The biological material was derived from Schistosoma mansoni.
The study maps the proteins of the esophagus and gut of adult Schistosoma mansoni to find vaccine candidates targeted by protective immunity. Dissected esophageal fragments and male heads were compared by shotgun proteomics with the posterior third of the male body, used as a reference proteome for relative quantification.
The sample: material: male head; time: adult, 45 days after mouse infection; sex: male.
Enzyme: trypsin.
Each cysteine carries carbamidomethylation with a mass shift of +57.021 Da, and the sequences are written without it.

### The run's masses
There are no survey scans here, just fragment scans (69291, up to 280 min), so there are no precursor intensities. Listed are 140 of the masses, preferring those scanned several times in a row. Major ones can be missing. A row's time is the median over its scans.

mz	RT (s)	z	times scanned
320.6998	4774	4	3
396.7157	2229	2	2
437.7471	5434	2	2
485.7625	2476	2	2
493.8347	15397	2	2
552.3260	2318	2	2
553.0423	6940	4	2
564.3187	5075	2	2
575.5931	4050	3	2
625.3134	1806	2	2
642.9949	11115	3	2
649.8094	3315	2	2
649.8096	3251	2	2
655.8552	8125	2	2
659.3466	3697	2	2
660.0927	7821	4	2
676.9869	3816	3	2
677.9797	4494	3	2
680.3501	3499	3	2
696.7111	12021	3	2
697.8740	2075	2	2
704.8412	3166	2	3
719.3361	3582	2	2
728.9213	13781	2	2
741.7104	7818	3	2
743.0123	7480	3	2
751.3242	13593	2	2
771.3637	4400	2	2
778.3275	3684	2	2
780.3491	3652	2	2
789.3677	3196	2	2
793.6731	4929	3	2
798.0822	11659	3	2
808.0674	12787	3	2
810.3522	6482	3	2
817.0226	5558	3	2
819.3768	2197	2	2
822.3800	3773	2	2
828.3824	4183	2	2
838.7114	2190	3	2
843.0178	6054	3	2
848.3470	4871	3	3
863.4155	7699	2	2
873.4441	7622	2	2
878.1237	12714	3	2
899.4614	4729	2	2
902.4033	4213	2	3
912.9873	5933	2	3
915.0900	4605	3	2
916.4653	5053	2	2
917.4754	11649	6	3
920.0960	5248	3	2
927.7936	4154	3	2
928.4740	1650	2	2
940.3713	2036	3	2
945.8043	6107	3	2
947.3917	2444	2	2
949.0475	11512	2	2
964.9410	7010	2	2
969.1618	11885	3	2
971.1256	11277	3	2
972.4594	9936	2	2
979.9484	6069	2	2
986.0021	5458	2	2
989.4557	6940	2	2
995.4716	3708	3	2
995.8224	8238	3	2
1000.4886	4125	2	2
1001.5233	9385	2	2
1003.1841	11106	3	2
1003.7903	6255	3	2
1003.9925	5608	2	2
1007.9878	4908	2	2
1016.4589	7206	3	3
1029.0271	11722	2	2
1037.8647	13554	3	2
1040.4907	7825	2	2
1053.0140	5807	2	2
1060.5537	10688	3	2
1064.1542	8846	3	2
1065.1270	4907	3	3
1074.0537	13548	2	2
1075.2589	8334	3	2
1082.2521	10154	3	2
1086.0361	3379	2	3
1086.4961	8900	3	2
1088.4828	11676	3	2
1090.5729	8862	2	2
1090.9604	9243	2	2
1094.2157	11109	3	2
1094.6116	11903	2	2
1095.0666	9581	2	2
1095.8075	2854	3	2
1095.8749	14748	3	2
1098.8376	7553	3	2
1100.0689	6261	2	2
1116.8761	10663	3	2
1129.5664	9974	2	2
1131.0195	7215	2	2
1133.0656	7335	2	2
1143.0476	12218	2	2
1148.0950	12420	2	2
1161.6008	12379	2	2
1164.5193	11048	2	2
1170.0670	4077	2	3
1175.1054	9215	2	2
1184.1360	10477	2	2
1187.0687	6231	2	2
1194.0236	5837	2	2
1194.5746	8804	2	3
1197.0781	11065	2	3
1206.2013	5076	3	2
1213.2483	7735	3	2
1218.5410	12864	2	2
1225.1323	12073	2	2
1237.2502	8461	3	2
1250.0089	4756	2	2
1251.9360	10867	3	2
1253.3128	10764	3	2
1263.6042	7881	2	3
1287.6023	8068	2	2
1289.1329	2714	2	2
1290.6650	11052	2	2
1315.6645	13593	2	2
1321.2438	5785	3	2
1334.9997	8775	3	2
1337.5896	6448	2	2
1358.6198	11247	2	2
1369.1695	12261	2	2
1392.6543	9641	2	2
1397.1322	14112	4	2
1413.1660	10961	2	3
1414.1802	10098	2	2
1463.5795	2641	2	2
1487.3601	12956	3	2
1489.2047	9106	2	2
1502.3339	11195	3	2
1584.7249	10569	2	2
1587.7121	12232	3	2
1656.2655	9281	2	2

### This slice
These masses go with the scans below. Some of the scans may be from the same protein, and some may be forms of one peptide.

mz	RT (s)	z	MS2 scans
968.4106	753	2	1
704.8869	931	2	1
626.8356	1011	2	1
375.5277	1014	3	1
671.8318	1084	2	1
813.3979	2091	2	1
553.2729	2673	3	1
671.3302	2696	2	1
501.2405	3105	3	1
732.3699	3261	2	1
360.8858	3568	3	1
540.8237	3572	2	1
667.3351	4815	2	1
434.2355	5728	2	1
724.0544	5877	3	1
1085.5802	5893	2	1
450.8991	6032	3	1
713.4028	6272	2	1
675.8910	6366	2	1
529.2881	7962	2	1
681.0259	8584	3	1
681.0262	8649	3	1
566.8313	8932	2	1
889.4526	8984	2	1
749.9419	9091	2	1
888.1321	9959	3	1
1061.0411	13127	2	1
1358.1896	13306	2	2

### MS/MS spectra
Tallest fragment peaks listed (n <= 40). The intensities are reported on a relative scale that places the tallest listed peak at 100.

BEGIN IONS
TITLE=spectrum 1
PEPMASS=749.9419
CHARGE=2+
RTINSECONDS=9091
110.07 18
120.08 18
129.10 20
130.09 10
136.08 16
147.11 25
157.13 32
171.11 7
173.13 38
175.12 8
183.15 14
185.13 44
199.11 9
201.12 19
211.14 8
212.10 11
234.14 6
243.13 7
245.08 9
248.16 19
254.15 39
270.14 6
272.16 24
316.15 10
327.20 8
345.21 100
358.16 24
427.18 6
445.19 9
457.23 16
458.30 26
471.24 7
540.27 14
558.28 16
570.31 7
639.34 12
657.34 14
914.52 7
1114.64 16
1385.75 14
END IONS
Peptide candidates:
#1 LASISLDELVIPTK (prob. 99%)
From: Adducin related protein (G4V7X9)
Peak labels: 129.10 y1-H2O, 130.09 y1-NH3, 147.11 y1, 157.13 a2, 171.11 PT-CO internal, 173.13 SI-CO internal, 183.15 IP-CO internal, 185.13 b2, 199.11 PT internal, 201.12 SI internal, 211.14 IP internal, 243.13 EL internal, 245.08 DE internal, 248.16 y2, 254.15 b3-H2O, 272.16 b3, 316.15 SLD internal, 327.20 y3-H2O, 345.21 y3, 358.16 LDE internal, 445.19 SLDE internal, 457.23 DELV internal, 458.30 y4, 471.24 LDEL internal, 914.52 y8, 1114.64 y10

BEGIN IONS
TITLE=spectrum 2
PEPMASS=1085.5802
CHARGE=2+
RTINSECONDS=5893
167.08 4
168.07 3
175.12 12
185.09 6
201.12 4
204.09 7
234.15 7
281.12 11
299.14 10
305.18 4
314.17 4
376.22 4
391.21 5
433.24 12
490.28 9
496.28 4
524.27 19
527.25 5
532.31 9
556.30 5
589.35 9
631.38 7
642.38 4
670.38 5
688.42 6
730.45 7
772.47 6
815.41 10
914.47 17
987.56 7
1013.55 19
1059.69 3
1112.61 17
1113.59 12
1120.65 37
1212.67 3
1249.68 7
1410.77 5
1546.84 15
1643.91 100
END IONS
Peptide candidates:
#1 LDPSNPPSLEPGHVVVVGAASK (prob. 99%)
From: Adducin related protein (G4V7X9)
Peak labels: 167.08 PS-H2O internal, 185.09 PS internal, 201.12 a2, 234.15 y2, 281.12 PSN-H2O internal, 299.14 PSN internal, 305.18 y3, 376.22 y4, 391.21 PGHV internal, 433.24 y5, 490.28 PGHVV internal, 524.27 PPSLE internal, 527.25 b5, 532.31 y6, 589.35 PGHVVV internal, 631.38 y7, 730.45 y8, 914.47 y19-NH3++, 1120.65 y12, 1249.68 y13, 1546.84 y16, 1643.91 y17

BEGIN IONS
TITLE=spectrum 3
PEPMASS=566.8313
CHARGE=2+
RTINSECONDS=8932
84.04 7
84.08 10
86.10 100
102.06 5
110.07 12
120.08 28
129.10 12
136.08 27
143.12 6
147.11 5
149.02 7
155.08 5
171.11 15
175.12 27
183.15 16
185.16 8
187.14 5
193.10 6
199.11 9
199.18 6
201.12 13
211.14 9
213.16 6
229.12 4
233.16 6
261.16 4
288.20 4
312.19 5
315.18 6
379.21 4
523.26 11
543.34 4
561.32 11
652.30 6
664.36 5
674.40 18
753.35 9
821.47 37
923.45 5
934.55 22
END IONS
Peptide candidates:
#1 TPLFICLLR (prob. 99%)
From: Myotubularin-related protein 14 (A0A3Q0KHX5)
Peak labels: 86.10 L/I immonium, 120.08 F immonium, 171.11 a2, 175.12 y1, 183.15 PL-CO internal, 199.11 b2, 211.14 PL internal, 233.16 LF-CO internal, 261.16 LF internal, 288.20 y2, 312.19 b3, 561.32 y4, 674.40 y5, 821.47 y6, 934.55 y7
Likely interfering peptide: LGPPDAILGITEAYNR (3+, m/z 567.30): 523.26 y4, 652.30 y5, 664.36 b7, 753.35 y6, 923.45 y8

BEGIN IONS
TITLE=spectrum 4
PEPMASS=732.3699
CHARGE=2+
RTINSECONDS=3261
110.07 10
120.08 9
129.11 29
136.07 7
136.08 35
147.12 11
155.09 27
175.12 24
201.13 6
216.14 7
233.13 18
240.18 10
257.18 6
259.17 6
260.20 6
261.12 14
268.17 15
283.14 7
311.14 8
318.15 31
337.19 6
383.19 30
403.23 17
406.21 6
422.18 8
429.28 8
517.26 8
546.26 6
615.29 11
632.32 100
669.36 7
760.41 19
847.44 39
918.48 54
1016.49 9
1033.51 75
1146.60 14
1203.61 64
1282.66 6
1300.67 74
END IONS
Peptide candidates:
#1 YPGIDASKPISCR (prob. 99%)
From: Protein sleepless (G4LZC5)
Peak labels: 261.12 b2, 268.17 PGI internal, 318.15 b3, 383.19 PGID internal, 422.18 y3, 517.26 y9++, 546.26 b5, 615.29 y5-NH3, 632.32 y5, 760.41 y6, 847.44 y7, 918.48 y8, 1016.49 y9-NH3, 1033.51 y9, 1146.60 y10, 1203.61 y11, 1282.66 y12-H2O, 1300.67 y12

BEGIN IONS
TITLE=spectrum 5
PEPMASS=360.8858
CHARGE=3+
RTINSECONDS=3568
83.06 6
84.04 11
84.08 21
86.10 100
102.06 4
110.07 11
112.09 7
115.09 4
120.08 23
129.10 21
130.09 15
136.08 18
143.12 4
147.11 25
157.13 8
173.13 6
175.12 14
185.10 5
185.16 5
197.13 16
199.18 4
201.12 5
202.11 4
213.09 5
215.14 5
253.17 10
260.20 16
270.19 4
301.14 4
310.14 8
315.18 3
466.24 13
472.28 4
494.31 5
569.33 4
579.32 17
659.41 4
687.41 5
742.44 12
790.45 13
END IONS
Peptide candidates:
#1 ELLRPPDIK (prob. 99%)
From: Adducin related protein (G4V7X9)
Peak labels: 84.04 E-H2O immonium, 84.08 K-NH3 immonium, 86.10 L/I immonium, 102.06 a1, 112.09 R-NH3 immonium, 129.10 y1-H2O, 130.09 y1-NH3, 147.11 y1, 215.14 a2, 260.20 y2, 310.14 PPD internal, 466.24 RPPD internal, 472.28 y4, 494.31 b4-H2O, 569.33 y5

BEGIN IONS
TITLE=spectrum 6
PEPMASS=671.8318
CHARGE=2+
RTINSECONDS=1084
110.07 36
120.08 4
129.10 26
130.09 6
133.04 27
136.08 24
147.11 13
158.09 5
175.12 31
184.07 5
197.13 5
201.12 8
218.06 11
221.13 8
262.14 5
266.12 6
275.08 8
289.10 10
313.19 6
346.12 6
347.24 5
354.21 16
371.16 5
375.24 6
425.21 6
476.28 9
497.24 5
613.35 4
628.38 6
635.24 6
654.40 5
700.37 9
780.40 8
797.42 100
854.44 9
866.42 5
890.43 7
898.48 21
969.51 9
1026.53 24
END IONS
Peptide candidates:
#1 VGCGATPSHTSIR (prob. 99%)
From: Transmembrane protein (G4M062)
Peak labels: 110.07 H immonium, 129.10 a2, 133.04 C(cam) immonium, 158.09 y1-NH3, 175.12 y1, 201.12 SI internal, 218.06 GC internal, 275.08 GCG internal, 289.10 CGA internal, 346.12 GCGA internal, 375.24 y3, 476.28 y4, 700.37 y6, 780.40 y7-NH3, 797.42 y7, 898.48 y8, 969.51 y9, 1026.53 y10

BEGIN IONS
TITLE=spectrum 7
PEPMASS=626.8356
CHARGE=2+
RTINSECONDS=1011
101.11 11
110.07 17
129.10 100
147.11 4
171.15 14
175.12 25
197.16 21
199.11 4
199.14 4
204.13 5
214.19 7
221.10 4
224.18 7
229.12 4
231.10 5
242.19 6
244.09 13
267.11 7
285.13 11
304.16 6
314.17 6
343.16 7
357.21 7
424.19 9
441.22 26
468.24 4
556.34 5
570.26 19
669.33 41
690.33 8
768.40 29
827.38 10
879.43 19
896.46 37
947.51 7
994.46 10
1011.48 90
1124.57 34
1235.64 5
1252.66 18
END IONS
Peptide candidates:
#1 KIDQVVEHER (prob. 99%)
From: Protein sleepless (G4LZC5)
Peak labels: 101.11 a1, 110.07 H immonium, 171.15 VV-CO internal, 175.12 y1, 199.14 VV internal, 214.19 a2, 224.18 b2-H2O, 229.12 ID internal, 242.19 b2, 244.09 DQ internal, 267.11 EH internal, 304.16 y2, 343.16 DQV internal, 357.21 b3, 424.19 y3-NH3, 441.22 y3, 468.24 b4-NH3, 570.26 y4, 669.33 y5, 768.40 y6, 879.43 y7-NH3, 896.46 y7, 994.46 y8-NH3, 1011.48 y8, 1124.57 y9, 1252.66 prec

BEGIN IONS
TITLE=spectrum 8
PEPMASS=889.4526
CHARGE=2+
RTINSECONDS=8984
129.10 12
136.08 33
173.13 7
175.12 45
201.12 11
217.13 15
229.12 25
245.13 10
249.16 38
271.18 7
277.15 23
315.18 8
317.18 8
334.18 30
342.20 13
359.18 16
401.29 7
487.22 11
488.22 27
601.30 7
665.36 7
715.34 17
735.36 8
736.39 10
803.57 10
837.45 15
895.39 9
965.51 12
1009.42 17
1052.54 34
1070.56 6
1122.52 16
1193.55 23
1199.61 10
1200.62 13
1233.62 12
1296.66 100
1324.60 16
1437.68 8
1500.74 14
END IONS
Peptide candidates: unknown

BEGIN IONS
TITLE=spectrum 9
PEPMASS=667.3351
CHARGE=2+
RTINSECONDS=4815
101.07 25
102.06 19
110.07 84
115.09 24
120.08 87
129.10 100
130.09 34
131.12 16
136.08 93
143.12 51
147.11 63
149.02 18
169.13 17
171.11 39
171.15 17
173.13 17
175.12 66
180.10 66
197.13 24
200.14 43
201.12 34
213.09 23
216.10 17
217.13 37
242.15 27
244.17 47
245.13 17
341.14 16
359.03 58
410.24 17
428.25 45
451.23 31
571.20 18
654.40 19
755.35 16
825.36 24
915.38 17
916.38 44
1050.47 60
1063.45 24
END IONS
Peptide candidates:
#1 GIIPQDDDAYVK (prob. 90%)
From: Transmembrane protein (G4M062)
Peak labels: 101.07 Q immonium, 129.10 y1-H2O, 130.09 y1-NH3, 136.08 Y immonium, 143.12 a2, 147.11 y1, 171.11 b2, 341.14 PQD internal, 571.20 PQDDD internal, 825.36 y7, 1050.47 y9

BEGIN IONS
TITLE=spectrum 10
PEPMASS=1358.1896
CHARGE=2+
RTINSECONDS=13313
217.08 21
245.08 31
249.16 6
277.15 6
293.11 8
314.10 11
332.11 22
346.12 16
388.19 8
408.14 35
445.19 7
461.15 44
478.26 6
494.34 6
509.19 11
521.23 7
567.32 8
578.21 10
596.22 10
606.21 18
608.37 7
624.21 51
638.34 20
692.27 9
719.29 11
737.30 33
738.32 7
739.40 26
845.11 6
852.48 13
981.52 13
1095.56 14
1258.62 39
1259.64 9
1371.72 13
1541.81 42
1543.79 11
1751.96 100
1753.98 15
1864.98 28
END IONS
Peptide candidates:
#1 DTDEYLINPIGLLYNELTASSFVK (prob. 99%)
From: Adducin related protein (G4V7X9)
Peak labels: 217.08 b2, 245.08 DE internal, 249.16 YL-CO internal, 277.15 YL internal, 293.11 EY internal, 314.10 b3-H2O, 332.11 b3, 346.12 TDE internal, 408.14 DEY internal, 461.15 b4, 494.34 PIGLL internal, 509.19 TDEY internal, 567.32 y5, 596.22 a5, 606.21 b5-H2O, 624.21 b5, 638.34 y6, 719.29 b6-H2O, 737.30 b6, 739.40 y7, 852.48 y8, 981.52 y9, 1095.56 y10, 1258.62 y11, 1371.72 y12, 1541.81 y14, 1751.96 y16

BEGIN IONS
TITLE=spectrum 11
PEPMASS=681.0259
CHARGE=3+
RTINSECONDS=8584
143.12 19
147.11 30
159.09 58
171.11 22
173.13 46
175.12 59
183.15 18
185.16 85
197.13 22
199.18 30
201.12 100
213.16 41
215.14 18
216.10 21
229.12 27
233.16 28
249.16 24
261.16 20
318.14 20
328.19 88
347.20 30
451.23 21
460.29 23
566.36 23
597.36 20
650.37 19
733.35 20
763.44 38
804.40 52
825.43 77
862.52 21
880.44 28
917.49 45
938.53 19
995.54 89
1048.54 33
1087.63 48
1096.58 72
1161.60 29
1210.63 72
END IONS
Peptide candidates:
#1 LVDIFGWNTGINNHITAR (prob. 99%)
From: Adducin related protein (G4V7X9)
Peak labels: 143.12 GI-CO internal, 159.09 W immonium, 171.11 GI internal, 175.12 y1, 185.16 a2, 197.13 IT-H2O internal, 201.12 DI-CO internal, 213.16 b2, 215.14 IT internal, 216.10 NT internal, 229.12 DI internal, 233.16 IF-CO internal, 261.16 IF internal, 328.19 b3, 347.20 y3, 460.29 y4, 825.43 y7, 938.53 y8, 995.54 y9, 1096.58 y10, 1210.63 y11

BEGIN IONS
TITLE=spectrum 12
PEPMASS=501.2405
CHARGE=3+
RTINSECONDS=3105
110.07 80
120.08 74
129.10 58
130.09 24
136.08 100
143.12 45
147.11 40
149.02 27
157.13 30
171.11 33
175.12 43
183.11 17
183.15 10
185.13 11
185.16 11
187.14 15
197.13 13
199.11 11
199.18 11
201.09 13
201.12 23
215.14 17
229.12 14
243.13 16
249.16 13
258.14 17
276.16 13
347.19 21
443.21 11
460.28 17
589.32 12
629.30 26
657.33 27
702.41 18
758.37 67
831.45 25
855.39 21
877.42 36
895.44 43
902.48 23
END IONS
Peptide candidates:
#1 LDSAGYHTGYVYR (prob. 90%)
From: Adducin related protein (G4V7X9)
Peak labels: 110.07 H immonium, 136.08 Y immonium, 175.12 y1, 201.12 a2, 229.12 b2, 657.33 y5, 895.44 y7

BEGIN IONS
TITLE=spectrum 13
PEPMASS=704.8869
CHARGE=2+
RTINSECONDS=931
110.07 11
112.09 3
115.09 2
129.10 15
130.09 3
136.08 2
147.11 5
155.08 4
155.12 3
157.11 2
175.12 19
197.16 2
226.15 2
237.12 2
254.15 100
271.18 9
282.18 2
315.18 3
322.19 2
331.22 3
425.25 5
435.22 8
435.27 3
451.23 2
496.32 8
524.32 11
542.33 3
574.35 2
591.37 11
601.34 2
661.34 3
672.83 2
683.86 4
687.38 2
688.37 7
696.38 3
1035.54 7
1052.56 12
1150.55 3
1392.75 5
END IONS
Peptide candidates:
#1 KIDQVVEHERR (prob. 90%)
From: Protein sleepless (G4LZC5)
Peak labels: 110.07 H immonium, 112.09 R-NH3 immonium, 157.11 y1-H2O, 175.12 y1, 331.22 y2, 696.38 prec-NH3++, 1035.54 y8-NH3, 1052.56 y8, 1150.55 y9-NH3

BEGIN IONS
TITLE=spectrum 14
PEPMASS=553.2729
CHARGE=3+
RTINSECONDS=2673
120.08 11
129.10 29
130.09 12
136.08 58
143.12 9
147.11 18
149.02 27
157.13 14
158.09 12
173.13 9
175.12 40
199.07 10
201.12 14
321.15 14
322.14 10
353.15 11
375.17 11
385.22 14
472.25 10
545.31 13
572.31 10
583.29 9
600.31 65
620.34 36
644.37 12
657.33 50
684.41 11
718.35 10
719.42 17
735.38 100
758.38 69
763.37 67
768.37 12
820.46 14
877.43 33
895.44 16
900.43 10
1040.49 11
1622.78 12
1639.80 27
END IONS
Compared with scan 12, this peptide measures about 156.10 Da heavier. The peaks in common include that scan's y1, y5 and y7. Moved by the same mass: scan 12's b2 to 385.22 (b3 here).
Peptide candidates:
#1 RLDSAGYHTGYVYR (prob. 99%)
From: Adducin related protein (G4V7X9)
Peak labels: 136.08 Y immonium, 158.09 y1-NH3, 175.12 y1, 321.15 y2-NH3, 322.14 TGY internal, 385.22 b3, 472.25 b4, 572.31 a6, 583.29 b6-NH3, 600.31 b6, 657.33 y5, 735.38 a7, 758.38 y6, 763.37 b7, 877.43 y7-H2O, 895.44 y7, 900.43 b8, 1040.49 b10-H2O

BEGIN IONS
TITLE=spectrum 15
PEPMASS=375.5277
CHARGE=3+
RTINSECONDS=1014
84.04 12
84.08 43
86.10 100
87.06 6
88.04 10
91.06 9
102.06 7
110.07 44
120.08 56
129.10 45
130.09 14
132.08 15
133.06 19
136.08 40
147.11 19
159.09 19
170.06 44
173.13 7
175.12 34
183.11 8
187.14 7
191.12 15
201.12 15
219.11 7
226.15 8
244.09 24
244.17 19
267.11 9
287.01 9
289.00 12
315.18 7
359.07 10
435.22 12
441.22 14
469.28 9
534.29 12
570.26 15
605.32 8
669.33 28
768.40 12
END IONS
Relative to scan 7, the neutral mass is about 128.10 Da lighter. Recurring here: scan 7's y1, y3, y4, y5 and y6.
Peptide candidates:
#1 IDQVVEHER (prob. 99%)
From: Protein sleepless (G4LZC5)
Peak labels: 84.04 E-H2O immonium, 86.10 L/I immonium, 88.04 D immonium, 102.06 E immonium, 110.07 H immonium, 175.12 y1, 201.12 a2, 441.22 y3, 570.26 y4, 669.33 y5, 768.40 y6

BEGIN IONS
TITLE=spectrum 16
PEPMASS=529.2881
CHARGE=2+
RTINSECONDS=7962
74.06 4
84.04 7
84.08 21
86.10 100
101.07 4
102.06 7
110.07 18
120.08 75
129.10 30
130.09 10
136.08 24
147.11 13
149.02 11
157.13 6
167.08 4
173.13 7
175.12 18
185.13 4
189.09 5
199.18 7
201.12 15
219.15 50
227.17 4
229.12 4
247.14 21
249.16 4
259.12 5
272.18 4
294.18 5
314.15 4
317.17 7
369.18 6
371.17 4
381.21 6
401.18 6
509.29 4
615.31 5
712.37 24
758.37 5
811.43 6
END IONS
Peptide candidates:
#1 FVVPSFSFK (prob. 99%)
From: Myotubularin-related protein 14 (A0A3Q0KHX5)
Peak labels: 84.08 K-NH3 immonium, 120.08 F immonium, 129.10 y1-H2O, 130.09 y1-NH3, 147.11 y1, 219.15 a2, 247.14 b2, 294.18 y2, 381.21 y3, 615.31 y5, 712.37 y6, 811.43 y7

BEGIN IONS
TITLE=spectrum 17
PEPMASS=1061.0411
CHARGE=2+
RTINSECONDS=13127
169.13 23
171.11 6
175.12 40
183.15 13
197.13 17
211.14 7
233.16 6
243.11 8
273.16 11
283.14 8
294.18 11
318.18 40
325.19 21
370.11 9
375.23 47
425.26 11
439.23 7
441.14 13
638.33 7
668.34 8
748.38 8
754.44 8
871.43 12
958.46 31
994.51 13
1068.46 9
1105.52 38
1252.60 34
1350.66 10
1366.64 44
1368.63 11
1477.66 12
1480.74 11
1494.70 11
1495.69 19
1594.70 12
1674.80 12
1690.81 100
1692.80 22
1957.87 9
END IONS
Peptide candidates:
#1 LGFLPVQNFFSSFFDSIR (prob. 99%)
From: Transmembrane protein (G4M062)
Peak labels: 169.13 PV-CO internal, 171.11 b2, 175.12 y1, 183.15 LP-CO internal, 197.13 PV internal, 211.14 LP internal, 243.11 QN internal, 318.18 b3, 325.19 PVQ internal, 375.23 y3, 439.23 PVQN internal, 871.43 y7, 958.46 y8, 1105.52 y9, 1252.60 y10, 1366.64 y11, 1477.66 y12-NH3, 1494.70 y12, 1690.81 y14

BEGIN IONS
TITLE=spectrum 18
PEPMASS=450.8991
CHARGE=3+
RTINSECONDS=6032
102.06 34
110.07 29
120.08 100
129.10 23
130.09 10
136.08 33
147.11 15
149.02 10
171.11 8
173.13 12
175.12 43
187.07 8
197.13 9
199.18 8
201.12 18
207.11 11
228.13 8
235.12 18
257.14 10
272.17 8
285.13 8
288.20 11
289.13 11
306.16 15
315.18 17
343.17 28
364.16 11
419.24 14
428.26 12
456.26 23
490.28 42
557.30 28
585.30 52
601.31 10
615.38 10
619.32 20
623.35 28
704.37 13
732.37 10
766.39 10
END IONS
Peptide candidates:
#1 RGELEFEALMR (prob. 99%)
From: Adducin related protein (G4V7X9)
Peak labels: 102.06 E immonium, 120.08 F immonium, 175.12 y1, 187.07 GE internal, 289.13 y2-NH3, 306.16 y2, 315.18 a3, 343.17 b3, 419.24 y3, 428.26 a4, 456.26 b4, 490.28 y4, 557.30 a5, 585.30 b5, 601.31 y5-H2O, 619.32 y5, 704.37 a6, 732.37 b6, 766.39 y6

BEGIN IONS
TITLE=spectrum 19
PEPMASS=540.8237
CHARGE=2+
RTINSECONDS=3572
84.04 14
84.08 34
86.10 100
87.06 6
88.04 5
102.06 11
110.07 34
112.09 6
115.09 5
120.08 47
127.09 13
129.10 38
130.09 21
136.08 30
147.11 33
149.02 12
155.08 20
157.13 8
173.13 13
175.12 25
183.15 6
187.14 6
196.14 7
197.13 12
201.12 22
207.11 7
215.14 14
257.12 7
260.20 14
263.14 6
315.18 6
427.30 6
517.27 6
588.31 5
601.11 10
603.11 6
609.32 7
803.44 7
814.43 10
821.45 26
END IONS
Peptide candidates:
#1 ELLRPPDIK (prob. 90%)
From: Adducin related protein (G4V7X9)
Peak labels: 84.04 E-H2O immonium, 84.08 K-NH3 immonium, 86.10 L/I immonium, 88.04 D immonium, 102.06 a1, 112.09 R-NH3 immonium, 129.10 y1-H2O, 130.09 y1-NH3, 147.11 y1, 215.14 a2, 260.20 y2, 803.44 b7-H2O, 821.45 b7

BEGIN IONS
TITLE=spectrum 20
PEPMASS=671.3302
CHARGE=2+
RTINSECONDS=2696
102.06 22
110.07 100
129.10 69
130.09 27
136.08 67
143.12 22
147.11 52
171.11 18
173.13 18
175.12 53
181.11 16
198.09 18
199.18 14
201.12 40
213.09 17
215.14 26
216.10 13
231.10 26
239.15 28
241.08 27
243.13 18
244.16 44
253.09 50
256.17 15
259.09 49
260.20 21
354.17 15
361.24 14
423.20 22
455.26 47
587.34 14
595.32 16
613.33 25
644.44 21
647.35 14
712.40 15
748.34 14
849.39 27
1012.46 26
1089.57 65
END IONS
Peptide candidates:
#1 EEIEEVGTPNPK (prob. 99%)
From: Adducin related protein (G4V7X9)
Peak labels: 102.06 a1, 129.10 y1-H2O, 130.09 y1-NH3, 147.11 y1, 231.10 a2, 241.08 b2-H2O, 244.16 y2, 259.09 b2, 354.17 b3-H2O, 455.26 y4, 595.32 y6-H2O, 613.33 y6, 712.40 y7

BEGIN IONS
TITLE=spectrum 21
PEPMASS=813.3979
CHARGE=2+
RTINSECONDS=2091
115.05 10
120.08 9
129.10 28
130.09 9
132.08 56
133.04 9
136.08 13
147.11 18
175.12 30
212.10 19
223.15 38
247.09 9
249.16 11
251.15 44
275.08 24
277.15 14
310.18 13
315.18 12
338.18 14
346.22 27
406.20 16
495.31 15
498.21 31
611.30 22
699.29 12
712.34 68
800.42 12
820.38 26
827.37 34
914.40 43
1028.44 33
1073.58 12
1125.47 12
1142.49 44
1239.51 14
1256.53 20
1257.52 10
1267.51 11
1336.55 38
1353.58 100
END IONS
Peptide candidates:
#1 HLLGGVNN(+0.98)GSGANADTK (prob. 55%)
#2 other (prob. 45%)
From: Transmembrane protein (G4M062), if the peptide is right
Peak labels: 129.10 y1-H2O, 130.09 y1-NH3, 147.11 y1, 223.15 a2, 251.15 b2, 346.22 b3-H2O, 820.38 y9

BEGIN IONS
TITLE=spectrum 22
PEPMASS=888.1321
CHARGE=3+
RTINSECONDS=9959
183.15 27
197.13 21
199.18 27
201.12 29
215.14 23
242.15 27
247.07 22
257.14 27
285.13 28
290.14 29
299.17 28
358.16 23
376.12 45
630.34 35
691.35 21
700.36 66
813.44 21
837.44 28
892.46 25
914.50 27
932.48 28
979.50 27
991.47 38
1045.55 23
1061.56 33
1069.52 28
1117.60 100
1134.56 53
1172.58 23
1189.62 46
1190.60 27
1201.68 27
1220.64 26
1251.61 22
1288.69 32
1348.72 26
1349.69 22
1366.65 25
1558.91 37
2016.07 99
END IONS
Peptide candidates: not identified

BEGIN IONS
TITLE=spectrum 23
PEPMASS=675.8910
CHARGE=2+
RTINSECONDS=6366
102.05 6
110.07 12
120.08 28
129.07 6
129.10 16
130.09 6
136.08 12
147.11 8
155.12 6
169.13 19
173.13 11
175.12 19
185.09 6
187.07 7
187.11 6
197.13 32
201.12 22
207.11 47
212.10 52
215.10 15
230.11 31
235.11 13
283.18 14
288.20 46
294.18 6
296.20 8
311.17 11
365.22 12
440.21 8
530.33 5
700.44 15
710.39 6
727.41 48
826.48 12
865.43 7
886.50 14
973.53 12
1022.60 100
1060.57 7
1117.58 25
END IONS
Peptide candidates:
#1 GATVPVVPINDLR (prob. 99%)
From: Adducin related protein (G4V7X9)
Peak labels: 129.07 b2, 169.13 VP-CO internal, 173.13 TV-CO internal, 175.12 y1, 197.13 VP internal, 201.12 TV internal, 212.10 b3-H2O, 230.11 b3, 288.20 y2, 296.20 VPV internal, 311.17 b4-H2O, 440.21 PIND internal, 710.39 y6-NH3, 727.41 y6, 826.48 y7, 1022.60 y9

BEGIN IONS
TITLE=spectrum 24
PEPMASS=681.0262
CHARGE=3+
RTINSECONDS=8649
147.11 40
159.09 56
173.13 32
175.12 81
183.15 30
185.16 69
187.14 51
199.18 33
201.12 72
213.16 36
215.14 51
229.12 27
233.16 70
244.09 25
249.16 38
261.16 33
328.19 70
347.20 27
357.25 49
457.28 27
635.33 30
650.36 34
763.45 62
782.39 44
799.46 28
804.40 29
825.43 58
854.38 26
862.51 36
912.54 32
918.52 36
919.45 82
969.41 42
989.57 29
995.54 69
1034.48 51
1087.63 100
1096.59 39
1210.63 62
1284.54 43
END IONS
The same precursor as scan 11. The peaks in common include that scan's b2, b3, y1, y3, y7, y9, y10 and y11.
Peptide candidates:
#1 LVDIFGWNTGINNHITAR (prob. 90%)
From: Adducin related protein (G4V7X9)
Peak labels: 159.09 W immonium, 175.12 y1, 185.16 a2, 213.16 b2, 328.19 b3, 347.20 y3, 782.39 b14-H2O++, 825.43 y7, 995.54 y9, 1096.59 y10, 1210.63 y11

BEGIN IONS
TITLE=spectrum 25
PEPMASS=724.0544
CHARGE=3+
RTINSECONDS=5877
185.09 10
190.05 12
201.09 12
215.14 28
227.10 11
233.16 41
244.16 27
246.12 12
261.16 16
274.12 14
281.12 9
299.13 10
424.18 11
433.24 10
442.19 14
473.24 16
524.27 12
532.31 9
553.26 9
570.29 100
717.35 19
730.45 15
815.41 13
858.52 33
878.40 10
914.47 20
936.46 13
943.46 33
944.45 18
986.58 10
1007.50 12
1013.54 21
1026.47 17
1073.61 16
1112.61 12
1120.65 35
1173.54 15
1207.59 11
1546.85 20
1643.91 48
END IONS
Same neutral mass as scan 2, at another charge and at about the same time. The peaks in common include that scan's y5, y6, y8, y12, y16 and y17.
Peptide candidates:
#1 LDPSNPPSLEPGHVVVVGAASK (prob. 90%)
From: Adducin related protein (G4V7X9)
Peak labels: 281.12 PSN-H2O internal, 299.13 PSN internal, 433.24 y5, 524.27 PPSLE internal, 532.31 y6, 730.45 y8, 1120.65 y12, 1546.85 y16, 1643.91 y17
Likely interfering peptide: LFEDPEFPPNDK (2+, m/z 724.34): 261.16 b2, 473.24 y4, 570.29 y5, 717.35 y6, 878.40 b7, 943.46 y8

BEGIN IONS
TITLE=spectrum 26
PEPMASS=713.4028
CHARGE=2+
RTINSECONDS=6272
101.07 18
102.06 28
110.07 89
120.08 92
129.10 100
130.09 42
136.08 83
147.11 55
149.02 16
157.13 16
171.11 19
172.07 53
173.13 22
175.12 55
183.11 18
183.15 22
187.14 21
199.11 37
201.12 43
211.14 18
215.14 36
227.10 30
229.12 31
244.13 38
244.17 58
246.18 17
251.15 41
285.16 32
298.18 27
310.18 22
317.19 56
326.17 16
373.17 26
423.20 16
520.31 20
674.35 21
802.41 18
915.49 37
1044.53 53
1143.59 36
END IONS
Peptide candidates:
#1 SGVEVSVNPSLIPK (prob. 90%)
From: Myotubularin-related protein 14 (A0A3Q0KHX5)
Peak labels: 102.06 E immonium, 129.10 y1-H2O, 130.09 y1-NH3, 147.11 y1, 244.13 b3, 244.17 y2, 373.17 b4
Likely interfering peptide: GNIVELQLEDAAR (2+, m/z 714.38): 172.07 b2, 175.12 y1, 285.16 b3, 317.19 y3, 674.35 y6, 802.41 y7, 915.49 y8, 1044.53 y9

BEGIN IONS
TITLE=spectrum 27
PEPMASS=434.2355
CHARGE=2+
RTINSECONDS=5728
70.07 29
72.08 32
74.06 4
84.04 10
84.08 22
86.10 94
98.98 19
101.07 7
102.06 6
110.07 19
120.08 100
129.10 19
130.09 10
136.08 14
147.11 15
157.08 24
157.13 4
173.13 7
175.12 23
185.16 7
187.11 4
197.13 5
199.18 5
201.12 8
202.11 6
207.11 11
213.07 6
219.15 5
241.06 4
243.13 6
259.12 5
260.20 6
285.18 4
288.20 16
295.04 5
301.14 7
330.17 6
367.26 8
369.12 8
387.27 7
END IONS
Peptide candidates:
#1 FSIEMLK (prob. 45%)
#2 other (prob. 55%)
From: PRKCA-binding protein (A0A3Q0KM64), if the peptide is right
Peak labels: 84.04 E-H2O immonium, 84.08 K-NH3 immonium, 86.10 L/I immonium, 102.06 E immonium, 120.08 F immonium, 129.10 y1-H2O, 130.09 y1-NH3, 147.11 y1, 207.11 a2, 260.20 y2, 330.17 SIE internal

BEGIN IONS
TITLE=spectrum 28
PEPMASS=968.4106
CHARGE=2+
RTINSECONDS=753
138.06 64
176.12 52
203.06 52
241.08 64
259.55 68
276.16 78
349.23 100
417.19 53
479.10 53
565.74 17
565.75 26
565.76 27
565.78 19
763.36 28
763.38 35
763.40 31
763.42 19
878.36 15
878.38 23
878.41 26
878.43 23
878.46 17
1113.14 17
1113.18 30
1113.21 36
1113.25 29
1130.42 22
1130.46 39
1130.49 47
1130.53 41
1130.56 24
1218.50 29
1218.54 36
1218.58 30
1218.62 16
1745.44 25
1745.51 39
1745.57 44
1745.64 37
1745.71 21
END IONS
Peptide candidates:
#1 SDTSGAEASHDDTEKETR (prob. 90%)
From: Adducin related protein (G4V7X9)
Peak labels: 203.06 b2, 276.16 y2, 565.75 y9++, 763.38 y6, 878.41 y7, 1130.49 y9

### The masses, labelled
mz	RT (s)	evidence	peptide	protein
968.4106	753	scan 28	SDTSGAEASHDDTEKETR	Adducin related protein (G4V7X9)
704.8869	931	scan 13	KIDQVVEHERR	Protein sleepless (G4LZC5)
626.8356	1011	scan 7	KIDQVVEHER	Protein sleepless (G4LZC5)
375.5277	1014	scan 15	IDQVVEHER	Protein sleepless (G4LZC5)
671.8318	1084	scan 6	VGCGATPSHTSIR	Transmembrane protein (G4M062)
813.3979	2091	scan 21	HLLGGVNN(+0.98)GSGANADTK (uncertain)	Transmembrane protein (G4M062), if the peptide is right
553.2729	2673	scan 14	RLDSAGYHTGYVYR	Adducin related protein (G4V7X9)
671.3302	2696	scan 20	EEIEEVGTPNPK	Adducin related protein (G4V7X9)
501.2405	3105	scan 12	LDSAGYHTGYVYR	Adducin related protein (G4V7X9)
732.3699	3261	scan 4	YPGIDASKPISCR	Protein sleepless (G4LZC5)
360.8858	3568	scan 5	ELLRPPDIK	Adducin related protein (G4V7X9)
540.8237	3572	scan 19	ELLRPPDIK	Adducin related protein (G4V7X9)
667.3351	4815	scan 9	GIIPQDDDAYVK	Transmembrane protein (G4M062)
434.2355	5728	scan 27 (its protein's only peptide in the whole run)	FSIEMLK (only a guess)	PRKCA-binding protein (A0A3Q0KM64), if the peptide is right (rests on one peptide)
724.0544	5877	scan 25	LDPSNPPSLEPGHVVVVGAASK	Adducin related protein (G4V7X9)
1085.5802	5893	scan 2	LDPSNPPSLEPGHVVVVGAASK	Adducin related protein (G4V7X9)
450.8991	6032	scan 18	RGELEFEALMR	Adducin related protein (G4V7X9)
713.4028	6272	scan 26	SGVEVSVNPSLIPK	Myotubularin-related protein 14 (A0A3Q0KHX5)
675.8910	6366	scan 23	GATVPVVPINDLR	Adducin related protein (G4V7X9)
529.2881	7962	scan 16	FVVPSFSFK	Myotubularin-related protein 14 (A0A3Q0KHX5)
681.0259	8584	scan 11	LVDIFGWNTGINNHITAR	Adducin related protein (G4V7X9)
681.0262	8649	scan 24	LVDIFGWNTGINNHITAR	Adducin related protein (G4V7X9)
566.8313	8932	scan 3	TPLFICLLR	Myotubularin-related protein 14 (A0A3Q0KHX5)
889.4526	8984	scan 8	unknown	-
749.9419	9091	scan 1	LASISLDELVIPTK	Adducin related protein (G4V7X9)
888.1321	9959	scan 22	unknown	-
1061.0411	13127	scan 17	LGFLPVQNFFSSFFDSIR	Transmembrane protein (G4M062)
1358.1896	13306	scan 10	DTDEYLINPIGLLYNELTASSFVK	Adducin related protein (G4V7X9)

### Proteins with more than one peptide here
- Scans 1, 2, 5, 10, 11, 12, 14, 18, 19, 20, 23, 24, 25 and 28: 11 peptides of Adducin related protein (G4V7X9). These scans cover residues 28-36, 102-114, 138-155, 159-182, 334-347, 378-402, 504-515, 610-631 and 730-747 of its 779 residues.
- Scans 3, 16 and 26: 3 peptides of Myotubularin-related protein 14 (A0A3Q0KHX5). These scans cover residues 99-107, 245-258 and 308-316 of its 557 residues.
- Scans 4, 7, 13 and 15: 4 peptides of Protein sleepless (G4LZC5). These scans cover residues 58-81 of its 147 residues.
- Scans 6, 9 and 17: 3 peptides of Transmembrane protein (G4M062). These scans cover residues 82-112 and 180-191 of its 305 residues. Scan 21 may belong here too.